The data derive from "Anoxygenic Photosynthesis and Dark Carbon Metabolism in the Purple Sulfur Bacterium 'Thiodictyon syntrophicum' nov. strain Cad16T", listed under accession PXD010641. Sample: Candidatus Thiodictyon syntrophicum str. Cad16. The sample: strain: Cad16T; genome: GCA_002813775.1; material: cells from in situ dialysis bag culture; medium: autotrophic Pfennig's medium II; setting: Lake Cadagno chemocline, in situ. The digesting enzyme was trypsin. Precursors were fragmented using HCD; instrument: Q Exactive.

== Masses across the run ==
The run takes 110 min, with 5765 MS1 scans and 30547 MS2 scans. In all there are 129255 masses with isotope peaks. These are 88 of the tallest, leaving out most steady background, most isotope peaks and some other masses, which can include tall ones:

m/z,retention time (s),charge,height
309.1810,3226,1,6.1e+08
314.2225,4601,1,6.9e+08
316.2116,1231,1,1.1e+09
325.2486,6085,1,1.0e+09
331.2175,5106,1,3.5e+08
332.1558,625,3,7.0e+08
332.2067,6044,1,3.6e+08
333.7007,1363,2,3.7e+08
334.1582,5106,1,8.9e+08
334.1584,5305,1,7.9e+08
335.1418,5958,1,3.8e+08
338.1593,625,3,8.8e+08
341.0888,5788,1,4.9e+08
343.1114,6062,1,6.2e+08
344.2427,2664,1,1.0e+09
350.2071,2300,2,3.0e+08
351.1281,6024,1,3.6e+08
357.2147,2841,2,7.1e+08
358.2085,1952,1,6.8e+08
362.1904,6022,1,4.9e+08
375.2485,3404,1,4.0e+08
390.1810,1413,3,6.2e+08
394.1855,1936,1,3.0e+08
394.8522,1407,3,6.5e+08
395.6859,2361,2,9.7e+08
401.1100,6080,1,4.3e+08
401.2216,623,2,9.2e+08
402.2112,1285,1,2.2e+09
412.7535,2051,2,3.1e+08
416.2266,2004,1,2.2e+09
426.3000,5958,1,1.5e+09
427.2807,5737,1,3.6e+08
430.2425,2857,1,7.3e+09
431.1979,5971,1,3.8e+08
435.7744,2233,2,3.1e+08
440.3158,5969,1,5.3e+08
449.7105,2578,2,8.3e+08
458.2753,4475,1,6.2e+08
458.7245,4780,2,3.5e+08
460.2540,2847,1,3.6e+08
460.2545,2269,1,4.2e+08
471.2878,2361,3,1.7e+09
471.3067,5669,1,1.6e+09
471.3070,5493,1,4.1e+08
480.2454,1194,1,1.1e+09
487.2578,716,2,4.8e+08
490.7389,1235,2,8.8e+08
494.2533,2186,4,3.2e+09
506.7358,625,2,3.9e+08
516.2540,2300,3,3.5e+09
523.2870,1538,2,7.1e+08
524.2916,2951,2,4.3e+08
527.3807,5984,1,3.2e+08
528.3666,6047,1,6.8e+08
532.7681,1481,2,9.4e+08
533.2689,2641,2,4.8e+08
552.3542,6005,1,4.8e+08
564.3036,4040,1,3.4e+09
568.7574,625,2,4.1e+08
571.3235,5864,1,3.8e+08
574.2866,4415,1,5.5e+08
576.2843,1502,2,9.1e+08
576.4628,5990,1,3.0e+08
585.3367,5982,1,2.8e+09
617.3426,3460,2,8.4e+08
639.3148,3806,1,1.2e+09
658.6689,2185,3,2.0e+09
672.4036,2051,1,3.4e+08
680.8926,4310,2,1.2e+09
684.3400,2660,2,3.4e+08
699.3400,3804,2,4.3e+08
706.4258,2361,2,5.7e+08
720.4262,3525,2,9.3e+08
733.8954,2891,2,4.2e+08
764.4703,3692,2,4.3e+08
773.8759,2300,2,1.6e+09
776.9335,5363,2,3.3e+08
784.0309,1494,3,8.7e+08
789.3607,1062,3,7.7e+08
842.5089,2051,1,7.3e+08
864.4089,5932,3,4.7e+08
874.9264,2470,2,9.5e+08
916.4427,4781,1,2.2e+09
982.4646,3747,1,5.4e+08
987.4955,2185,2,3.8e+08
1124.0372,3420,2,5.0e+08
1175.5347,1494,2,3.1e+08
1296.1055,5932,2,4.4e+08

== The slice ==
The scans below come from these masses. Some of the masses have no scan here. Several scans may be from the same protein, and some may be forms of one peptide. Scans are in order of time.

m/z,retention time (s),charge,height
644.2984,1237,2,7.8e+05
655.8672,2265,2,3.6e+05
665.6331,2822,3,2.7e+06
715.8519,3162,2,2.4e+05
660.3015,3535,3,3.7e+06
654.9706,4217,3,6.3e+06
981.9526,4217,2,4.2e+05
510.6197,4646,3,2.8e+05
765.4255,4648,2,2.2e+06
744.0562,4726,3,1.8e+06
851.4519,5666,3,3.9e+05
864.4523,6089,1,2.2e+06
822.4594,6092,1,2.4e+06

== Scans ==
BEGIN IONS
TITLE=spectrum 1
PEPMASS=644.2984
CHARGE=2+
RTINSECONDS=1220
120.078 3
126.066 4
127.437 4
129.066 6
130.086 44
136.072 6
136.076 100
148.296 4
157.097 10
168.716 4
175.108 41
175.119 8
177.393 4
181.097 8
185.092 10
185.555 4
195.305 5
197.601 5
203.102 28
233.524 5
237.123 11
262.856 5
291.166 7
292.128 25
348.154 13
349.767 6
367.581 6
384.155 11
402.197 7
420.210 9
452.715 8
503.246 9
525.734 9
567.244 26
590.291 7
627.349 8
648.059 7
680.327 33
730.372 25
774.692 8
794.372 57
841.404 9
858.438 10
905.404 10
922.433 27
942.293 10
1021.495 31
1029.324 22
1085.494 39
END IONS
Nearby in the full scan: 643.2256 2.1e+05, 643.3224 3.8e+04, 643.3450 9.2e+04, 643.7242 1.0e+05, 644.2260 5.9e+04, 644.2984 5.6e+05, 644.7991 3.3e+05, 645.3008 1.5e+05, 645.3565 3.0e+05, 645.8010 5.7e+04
Candidate: TTYQNLM[Oxidation]EGSK
Conf.: confident
Other candidates: -
Protein: DUF2202 domain-containing protein (THSYN_18780, A0A2K8UB33, Candidatus Thiodictyon)
Peak annotations: 291.166 (y3) | 420.210 (y4) | 567.244 (y5) | 680.327 (y6) | 794.372 (y7) | 922.433 (y8) | 1085.494 (y9) | 203.102 (b2) | 130.086 (y1-NH3) | 402.197 (y4-H2O) | 503.246 (y5-CH4SO) | 730.372 (y7-CH4SO) | 858.438 (y8-CH4SO) | 905.404 (y8-NH3) | 452.715 (y8-H2O++) | 1021.495 (y9-CH4SO) | 185.092 (b2-H2O) | 348.154 (b3-H2O) | 175.108 (a2) | 292.128 (int YQ) | 136.076 (Y immonium)

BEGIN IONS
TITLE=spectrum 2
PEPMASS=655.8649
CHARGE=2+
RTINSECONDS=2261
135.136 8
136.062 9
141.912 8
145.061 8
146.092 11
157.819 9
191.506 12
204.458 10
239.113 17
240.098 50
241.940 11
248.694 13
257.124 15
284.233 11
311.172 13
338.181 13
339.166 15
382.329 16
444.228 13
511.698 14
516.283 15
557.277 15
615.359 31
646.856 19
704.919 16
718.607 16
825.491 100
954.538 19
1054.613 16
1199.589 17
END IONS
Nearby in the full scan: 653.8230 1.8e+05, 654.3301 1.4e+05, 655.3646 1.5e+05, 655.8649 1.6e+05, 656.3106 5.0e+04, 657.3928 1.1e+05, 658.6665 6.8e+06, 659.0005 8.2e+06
Candidate: QQVEPIVAAAQR picked at isotope +1
Conf.: probable
Other candidates: -
Protein: Fe-S oxidoreductase (THSYN_18900, A0A2K8UB49, Candidatus Thiodictyon)
Peak annotations: 516.283 (y5) | 615.359 (y6) | 825.491 (y8) | 954.538 (y9) | 257.124 (b2) | 239.113 (b2-H2O) | 240.098 (b2-NH3) | 338.181 (b3-H2O) | 339.166 (b3-NH3) | 646.856 (precursor-NH3++)

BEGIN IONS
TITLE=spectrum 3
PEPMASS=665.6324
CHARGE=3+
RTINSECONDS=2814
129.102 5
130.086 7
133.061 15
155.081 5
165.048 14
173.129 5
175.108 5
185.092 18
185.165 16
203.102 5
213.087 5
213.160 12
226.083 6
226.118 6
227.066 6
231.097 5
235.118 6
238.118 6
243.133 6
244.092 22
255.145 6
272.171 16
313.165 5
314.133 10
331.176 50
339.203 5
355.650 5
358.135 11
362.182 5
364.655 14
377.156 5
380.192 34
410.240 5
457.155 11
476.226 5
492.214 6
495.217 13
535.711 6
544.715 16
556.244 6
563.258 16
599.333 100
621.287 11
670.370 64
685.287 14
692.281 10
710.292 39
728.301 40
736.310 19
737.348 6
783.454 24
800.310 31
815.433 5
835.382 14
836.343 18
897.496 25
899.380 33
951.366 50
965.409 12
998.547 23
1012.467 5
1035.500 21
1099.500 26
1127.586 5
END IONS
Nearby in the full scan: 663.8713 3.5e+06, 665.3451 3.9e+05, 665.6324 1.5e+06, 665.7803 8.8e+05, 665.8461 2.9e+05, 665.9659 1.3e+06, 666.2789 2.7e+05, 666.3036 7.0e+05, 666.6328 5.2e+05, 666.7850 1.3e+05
Candidate: EQHVSM[Oxidation]PASLVDEDM[Oxidation]FK
Conf.: probable
Other candidates: -
Protein: Glutamine synthetase (THSYN_00045, A0A2K8U1V3, Candidatus Thiodictyon)
Peak annotations: 556.244 (y4) | 685.287 (y5) | 800.310 (y6) | 899.380 (y7) | 1012.467 (y8) | 1099.500 (y9) | 728.301 (b6) | 364.655 (b6++) | 492.214 (b9++) | 129.102 (y1-H2O) | 130.086 (y1-NH3) | 621.287 (y5-CH4SO) | 736.310 (y6-CH4SO) | 835.382 (y7-CH4SO) | 1035.500 (y9-CH4SO) | 377.156 (b3-H2O) | 476.226 (b4-H2O) | 563.258 (b5-H2O) | 710.292 (b6-H2O) | 355.650 (b6-H2O++) | 965.409 (b9-H2O)
Likely also present: TTETNLAPVMPR/2 at m/z 665.35, with 203.102 (b2) | 272.171 (y2) | 599.333 (y5) | 670.370 (y6) | 783.454 (y7) | 897.496 (y8) | 998.547 (y9) | 1127.586 (y10)

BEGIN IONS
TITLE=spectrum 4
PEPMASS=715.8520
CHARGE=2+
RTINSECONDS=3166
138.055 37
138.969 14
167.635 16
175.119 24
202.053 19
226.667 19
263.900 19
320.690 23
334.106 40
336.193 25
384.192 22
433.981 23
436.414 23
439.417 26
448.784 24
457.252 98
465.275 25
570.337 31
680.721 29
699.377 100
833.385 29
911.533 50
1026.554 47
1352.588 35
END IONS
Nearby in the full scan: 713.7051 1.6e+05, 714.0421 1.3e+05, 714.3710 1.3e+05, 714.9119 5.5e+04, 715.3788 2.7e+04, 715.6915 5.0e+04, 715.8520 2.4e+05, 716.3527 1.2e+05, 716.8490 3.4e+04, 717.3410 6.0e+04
Candidate: AM[Oxidation]DADLVELPANR
Conf.: confident
Other candidates: -
Protein: Fe-S oxidoreductase (THSYN_18900, A0A2K8UB49, Candidatus Thiodictyon)
Peak annotations: 175.119 (y1) | 457.252 (y4) | 570.337 (y5) | 699.377 (y6) | 911.533 (y8) | 1026.554 (y9) | 334.106 (b3)

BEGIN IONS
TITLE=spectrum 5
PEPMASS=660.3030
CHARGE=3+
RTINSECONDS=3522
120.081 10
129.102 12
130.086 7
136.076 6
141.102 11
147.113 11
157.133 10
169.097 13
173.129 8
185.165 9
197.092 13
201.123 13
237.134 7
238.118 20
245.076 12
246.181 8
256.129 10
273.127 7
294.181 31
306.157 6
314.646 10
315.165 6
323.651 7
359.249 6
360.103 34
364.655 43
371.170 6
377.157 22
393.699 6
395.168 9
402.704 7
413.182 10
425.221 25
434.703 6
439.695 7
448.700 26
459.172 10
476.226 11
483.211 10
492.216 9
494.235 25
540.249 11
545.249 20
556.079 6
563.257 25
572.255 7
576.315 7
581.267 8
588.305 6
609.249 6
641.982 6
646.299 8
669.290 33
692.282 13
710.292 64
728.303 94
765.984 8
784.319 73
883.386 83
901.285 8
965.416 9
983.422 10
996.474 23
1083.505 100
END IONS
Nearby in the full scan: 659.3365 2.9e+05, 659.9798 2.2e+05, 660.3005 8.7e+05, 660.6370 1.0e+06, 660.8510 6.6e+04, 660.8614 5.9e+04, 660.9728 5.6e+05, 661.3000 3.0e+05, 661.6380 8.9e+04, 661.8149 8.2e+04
Compared with scan 3, the neutral mass is about 15.99 Da lighter. Recurring here: that scan's b6, b6++ and b9++. Moved by the same mass: scan 3's y4 to 540.249, y5 to 669.290, y6 to 784.319, y7 to 883.386, y8 to 996.474.
Candidate: EQHVSM[Oxidation]PASLVDEDMFK
Conf.: confident
Other candidates: -
Protein: Glutamine synthetase (THSYN_00045, A0A2K8U1V3, Candidatus Thiodictyon)
Peak annotations: 147.113 (y1) | 294.181 (y2) | 425.221 (y3) | 540.249 (y4) | 669.290 (y5) | 784.319 (y6) | 883.386 (y7) | 996.474 (y8) | 1083.505 (y9) | 395.168 (b3) | 494.235 (b4) | 581.267 (b5) | 728.303 (b6) | 364.655 (b6++) | 413.182 (b7++) | 448.700 (b8++) | 983.422 (b9) | 492.216 (b9++) | 129.102 (y1-H2O) | 130.086 (y1-NH3) | 377.157 (b3-H2O) | 476.226 (b4-H2O) | 563.257 (b5-H2O) | 710.292 (b6-H2O) | 439.695 (b8-H2O++) | 965.416 (b9-H2O) | 483.211 (b9-H2O++) | 141.102 (int PA-CO) | 169.097 (int PA) | 173.129 (int SL-CO) | 201.123 (int SL) | 237.134 (int HV) | 238.118 (int PAS-H2O) | 245.076 (int DE) | 256.129 (int PAS) | 360.103 (int DED) | 459.172 (int VDED) | 120.081 (F immonium)

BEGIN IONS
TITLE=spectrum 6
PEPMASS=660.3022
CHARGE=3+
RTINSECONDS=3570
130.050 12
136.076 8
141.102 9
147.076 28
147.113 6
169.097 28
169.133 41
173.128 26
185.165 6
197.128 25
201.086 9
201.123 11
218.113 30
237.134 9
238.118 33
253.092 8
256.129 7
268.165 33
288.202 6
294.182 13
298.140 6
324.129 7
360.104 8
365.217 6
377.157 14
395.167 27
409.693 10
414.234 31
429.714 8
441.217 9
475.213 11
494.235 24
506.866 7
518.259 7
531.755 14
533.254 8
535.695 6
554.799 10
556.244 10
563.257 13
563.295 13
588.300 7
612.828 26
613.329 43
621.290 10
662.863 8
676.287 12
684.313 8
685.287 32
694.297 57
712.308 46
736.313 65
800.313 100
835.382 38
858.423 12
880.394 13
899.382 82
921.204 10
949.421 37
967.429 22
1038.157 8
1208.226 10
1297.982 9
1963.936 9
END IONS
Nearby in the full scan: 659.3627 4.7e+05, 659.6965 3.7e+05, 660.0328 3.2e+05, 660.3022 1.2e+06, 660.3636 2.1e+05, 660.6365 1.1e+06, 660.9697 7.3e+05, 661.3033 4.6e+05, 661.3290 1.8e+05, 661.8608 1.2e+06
The same precursor as scan 5. A modification may sit on another residue here, which would move the fragments between the two sites. Recurring here: scan 5's b3, b4, y1 and y2.
Candidate: EQHVSMPASLVDEDM[Oxidation]FK
Conf.: confident
Other candidates: -
Protein: Glutamine synthetase (THSYN_00045, A0A2K8U1V3, Candidatus Thiodictyon)
Peak annotations: 147.113 (y1) | 294.182 (y2) | 441.217 (y3) | 556.244 (y4) | 685.287 (y5) | 800.313 (y6) | 899.382 (y7) | 395.167 (b3) | 494.235 (b4) | 712.308 (b6) | 880.394 (b8) | 967.429 (b9) | 621.290 (y5-CH4SO) | 736.313 (y6-CH4SO) | 835.382 (y7-CH4SO) | 377.157 (b3-H2O) | 563.257 (b5-H2O) | 694.297 (b6-H2O) | 949.421 (b9-H2O) | 475.213 (b9-H2O++) | 531.755 (b10-H2O++) | 684.313 (a6) | 141.102 (int PA-CO) | 169.097 (int PA) | 173.128 (int SL-CO) | 201.123 (int SL) | 237.134 (int HV) | 238.118 (int PAS-H2O) | 256.129 (int PAS) | 360.104 (int DED)

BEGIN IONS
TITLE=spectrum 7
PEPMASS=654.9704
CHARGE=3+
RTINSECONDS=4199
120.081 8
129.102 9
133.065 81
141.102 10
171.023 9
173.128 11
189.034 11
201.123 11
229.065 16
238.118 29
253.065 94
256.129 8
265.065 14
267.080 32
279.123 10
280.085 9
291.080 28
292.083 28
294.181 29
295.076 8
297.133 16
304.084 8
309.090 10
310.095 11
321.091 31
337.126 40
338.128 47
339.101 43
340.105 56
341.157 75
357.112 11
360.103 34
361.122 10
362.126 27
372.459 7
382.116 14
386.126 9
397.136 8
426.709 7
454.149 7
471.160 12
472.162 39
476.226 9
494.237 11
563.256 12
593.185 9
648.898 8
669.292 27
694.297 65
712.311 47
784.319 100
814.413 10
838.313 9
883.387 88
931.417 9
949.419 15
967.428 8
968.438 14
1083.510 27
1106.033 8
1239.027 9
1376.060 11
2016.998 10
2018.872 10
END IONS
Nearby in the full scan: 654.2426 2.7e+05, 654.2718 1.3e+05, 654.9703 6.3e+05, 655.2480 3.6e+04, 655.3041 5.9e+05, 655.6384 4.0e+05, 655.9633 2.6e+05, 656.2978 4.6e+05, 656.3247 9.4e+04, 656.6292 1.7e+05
Relative to scan 6, this peptide measures about 16.00 Da lighter. The peaks in common include scan 6's b4, b6, b9 and y2. Shifted by that mass: scan 6's y5 to 669.292, y6 to 784.319, y7 to 883.387.
Candidate: EQHVSMPASLVDEDMFK
Conf.: confident
Other candidates: -
Protein: Glutamine synthetase (THSYN_00045, A0A2K8U1V3, Candidatus Thiodictyon)
Peak annotations: 294.181 (y2) | 669.292 (y5) | 784.319 (y6) | 883.387 (y7) | 1083.510 (y9) | 494.237 (b4) | 712.311 (b6) | 967.428 (b9) | 129.102 (y1-H2O) | 476.226 (b4-H2O) | 563.256 (b5-H2O) | 694.297 (b6-H2O) | 949.419 (b9-H2O) | 238.118 (int PAS-H2O) | 256.129 (int PAS) | 360.103 (int DED) | 120.081 (F immonium)

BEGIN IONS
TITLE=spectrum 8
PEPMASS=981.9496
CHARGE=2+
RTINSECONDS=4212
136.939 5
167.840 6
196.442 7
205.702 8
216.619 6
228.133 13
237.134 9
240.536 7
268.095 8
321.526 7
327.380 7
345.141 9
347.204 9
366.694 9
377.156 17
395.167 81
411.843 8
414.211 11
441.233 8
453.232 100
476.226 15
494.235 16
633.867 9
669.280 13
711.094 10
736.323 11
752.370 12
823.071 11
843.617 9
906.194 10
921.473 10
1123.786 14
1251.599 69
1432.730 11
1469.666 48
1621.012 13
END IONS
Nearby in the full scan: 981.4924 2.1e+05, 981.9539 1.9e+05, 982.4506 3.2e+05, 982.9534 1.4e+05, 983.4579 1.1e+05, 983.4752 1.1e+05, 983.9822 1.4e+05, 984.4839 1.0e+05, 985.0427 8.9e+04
Candidate: EQHVSMPASLVDEDMFK
Conf.: probable
Other candidates: -
Protein: Glutamine synthetase (THSYN_00045, A0A2K8U1V3, Candidatus Thiodictyon)
Peak annotations: 1251.599 (y11) | 1469.666 (y13) | 395.167 (b3) | 494.235 (b4) | 377.156 (b3-H2O) | 476.226 (b4-H2O) | 237.134 (int HV)

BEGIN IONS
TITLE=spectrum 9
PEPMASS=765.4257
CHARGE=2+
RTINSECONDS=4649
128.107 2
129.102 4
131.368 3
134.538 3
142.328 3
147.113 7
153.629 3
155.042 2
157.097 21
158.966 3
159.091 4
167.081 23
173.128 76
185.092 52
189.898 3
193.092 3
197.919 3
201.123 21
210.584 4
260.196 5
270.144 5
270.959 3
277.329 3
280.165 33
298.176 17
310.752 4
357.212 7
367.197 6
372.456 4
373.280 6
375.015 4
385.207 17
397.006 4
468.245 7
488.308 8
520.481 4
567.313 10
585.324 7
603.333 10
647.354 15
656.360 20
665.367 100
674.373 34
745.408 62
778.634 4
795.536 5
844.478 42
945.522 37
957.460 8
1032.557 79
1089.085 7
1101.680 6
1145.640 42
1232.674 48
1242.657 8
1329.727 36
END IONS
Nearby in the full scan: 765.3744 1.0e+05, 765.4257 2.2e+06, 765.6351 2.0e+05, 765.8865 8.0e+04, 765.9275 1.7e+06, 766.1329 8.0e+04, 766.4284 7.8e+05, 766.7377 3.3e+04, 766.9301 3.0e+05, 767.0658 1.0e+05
Candidate: TVPSLSTVAADDLLK
Conf.: confident
Other candidates: -
Protein: DUF2202 domain-containing protein (THSYN_18780, A0A2K8UB33, Candidatus Thiodictyon)
Peak annotations: 147.113 (y1) | 260.196 (y2) | 373.280 (y3) | 488.308 (y4) | 603.333 (y5) | 674.373 (y6) | 745.408 (y7) | 844.478 (y8) | 945.522 (y9) | 1032.557 (y10) | 1145.640 (y11) | 1232.674 (y12) | 1329.727 (y13) | 665.367 (y13++) | 201.123 (b2) | 298.176 (b3) | 385.207 (b4) | 585.324 (b6) | 129.102 (y1-H2O) | 656.360 (y6-H2O) | 280.165 (b3-H2O) | 367.197 (b4-H2O) | 567.313 (b6-H2O) | 173.128 (a2) | 357.212 (a4) | 157.097 (int PS-CO) | 167.081 (int PS-H2O) | 185.092 (int PS)

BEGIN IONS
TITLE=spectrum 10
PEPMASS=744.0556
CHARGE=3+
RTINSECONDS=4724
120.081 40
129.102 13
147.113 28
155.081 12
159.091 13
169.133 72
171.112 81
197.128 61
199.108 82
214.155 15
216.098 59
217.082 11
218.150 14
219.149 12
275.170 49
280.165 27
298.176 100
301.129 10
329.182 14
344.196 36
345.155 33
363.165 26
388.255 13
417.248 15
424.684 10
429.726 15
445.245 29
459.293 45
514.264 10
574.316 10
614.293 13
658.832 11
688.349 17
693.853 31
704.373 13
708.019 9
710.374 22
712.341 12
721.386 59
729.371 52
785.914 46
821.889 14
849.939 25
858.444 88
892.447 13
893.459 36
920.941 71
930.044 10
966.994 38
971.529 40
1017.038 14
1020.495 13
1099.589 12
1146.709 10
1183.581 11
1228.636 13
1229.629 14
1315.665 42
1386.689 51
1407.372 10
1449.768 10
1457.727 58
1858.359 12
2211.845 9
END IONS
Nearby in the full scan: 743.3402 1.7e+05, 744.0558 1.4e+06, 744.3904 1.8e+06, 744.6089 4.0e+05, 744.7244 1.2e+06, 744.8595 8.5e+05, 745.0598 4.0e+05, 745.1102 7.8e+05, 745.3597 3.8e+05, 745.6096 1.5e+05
Candidate: TPVFSQIAASEQIHFDALGAK
Conf.: confident
Other candidates: -
Protein: DUF2202 domain-containing protein (THSYN_18780, A0A2K8UB33, Candidatus Thiodictyon)
Peak annotations: 147.113 (y1) | 218.150 (y2) | 275.170 (y3) | 388.255 (y4) | 459.293 (y5) | 574.316 (y6) | 721.386 (y7) | 858.444 (y8) | 429.726 (y8++) | 971.529 (y9) | 1099.589 (y10) | 1228.636 (y11) | 1315.665 (y12) | 1386.689 (y13) | 693.853 (y13++) | 1457.727 (y14) | 729.371 (y14++) | 785.914 (y15++) | 849.939 (y16++) | 893.459 (y17++) | 966.994 (y18++) | 710.374 (y20+++) | 199.108 (b2) | 298.176 (b3) | 445.245 (b4) | 129.102 (y1-H2O) | 280.165 (b3-H2O) | 514.264 (b5-H2O) | 171.112 (a2) | 417.248 (a4) | 169.133 (int PV-CO) | 197.128 (int PV) | 216.098 (int SQ) | 217.082 (int SE) | 329.182 (int SQI) | 344.196 (int PVF) | 345.155 (int FSQ-H2O) | 363.165 (int FSQ) | 120.081 (F immonium) | 1229.629 (y11 13C)

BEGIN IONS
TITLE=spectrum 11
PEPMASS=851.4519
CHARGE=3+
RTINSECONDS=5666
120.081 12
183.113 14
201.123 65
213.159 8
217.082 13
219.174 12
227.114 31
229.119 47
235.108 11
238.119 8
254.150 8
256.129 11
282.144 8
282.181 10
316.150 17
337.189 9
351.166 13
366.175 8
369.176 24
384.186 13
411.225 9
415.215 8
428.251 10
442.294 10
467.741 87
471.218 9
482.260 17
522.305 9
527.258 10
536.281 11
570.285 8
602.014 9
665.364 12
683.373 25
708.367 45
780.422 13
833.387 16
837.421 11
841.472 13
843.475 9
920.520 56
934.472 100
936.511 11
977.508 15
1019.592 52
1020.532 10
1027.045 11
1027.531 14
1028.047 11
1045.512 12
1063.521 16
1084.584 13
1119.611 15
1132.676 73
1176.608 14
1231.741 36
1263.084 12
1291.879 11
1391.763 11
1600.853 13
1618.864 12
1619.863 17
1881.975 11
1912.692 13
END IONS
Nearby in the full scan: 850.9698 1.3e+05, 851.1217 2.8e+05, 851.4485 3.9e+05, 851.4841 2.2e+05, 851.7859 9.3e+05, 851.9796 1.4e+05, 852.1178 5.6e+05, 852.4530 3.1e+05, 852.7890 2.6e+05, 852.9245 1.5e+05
Candidate: EVASLVELVADHLIEPPAAATAGAHA
Conf.: probable
Other candidates: -
Protein: Fe-S oxidoreductase (THSYN_18900, A0A2K8UB49, Candidatus Thiodictyon)
Peak annotations: 227.114 (y2) | 527.258 (y6) | 837.421 (y10) | 934.472 (y11) | 467.741 (y11++) | 1063.521 (y12) | 1176.608 (y13) | 977.508 (y20++) | 1027.045 (y21++) | 229.119 (b2) | 841.472 (b8) | 1618.864 (b15) | 1045.512 (y12-H2O) | 282.144 (b3-H2O) | 369.176 (b4-H2O) | 482.260 (b5-H2O) | 1600.853 (b15-H2O) | 201.123 (a2) | 213.159 (int LV) | 337.189 (int PPAA) | 366.175 (int DHL) | 1619.863 (b15 13C)

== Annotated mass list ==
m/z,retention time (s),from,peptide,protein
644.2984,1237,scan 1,TTYQNLM[Oxidation]EGSK,DUF2202 domain-containing protein (A0A2K8UB33)
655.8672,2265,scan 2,QQVEPIVAAAQR picked at isotope +1,Fe-S oxidoreductase (A0A2K8UB49)
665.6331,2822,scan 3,EQHVSM[Oxidation]PASLVDEDM[Oxidation]FK,Glutamine synthetase (A0A2K8U1V3)
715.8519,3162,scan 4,AM[Oxidation]DADLVELPANR,Fe-S oxidoreductase (A0A2K8UB49)
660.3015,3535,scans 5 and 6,EQHVSMPASLVDEDM[Oxidation]FK,Glutamine synthetase (A0A2K8U1V3)
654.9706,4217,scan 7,EQHVSMPASLVDEDMFK,Glutamine synthetase (A0A2K8U1V3)
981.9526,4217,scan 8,EQHVSMPASLVDEDMFK,Glutamine synthetase (A0A2K8U1V3)
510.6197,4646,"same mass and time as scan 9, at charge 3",TVPSLSTVAADDLLK,DUF2202 domain-containing protein (A0A2K8UB33)
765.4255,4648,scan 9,TVPSLSTVAADDLLK,DUF2202 domain-containing protein (A0A2K8UB33)
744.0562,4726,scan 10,TPVFSQIAASEQIHFDALGAK,DUF2202 domain-containing protein (A0A2K8UB33)
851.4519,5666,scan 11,EVASLVELVADHLIEPPAAATAGAHA,Fe-S oxidoreductase (A0A2K8UB49)
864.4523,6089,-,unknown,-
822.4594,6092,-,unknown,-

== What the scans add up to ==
- Scans 1, 9 and 10: 3 peptides of DUF2202 domain-containing protein (THSYN_18780, A0A2K8UB33, Candidatus Thiodictyon). These scans cover residues 36-50, 71-91 and 160-170 of its 203 residues.
- Scans 2, 4 and 11: 3 peptides of Fe-S oxidoreductase (THSYN_18900, A0A2K8UB49, Candidatus Thiodictyon). These scans cover residues 269-280, 362-374 and 438-463 of its 463 residues.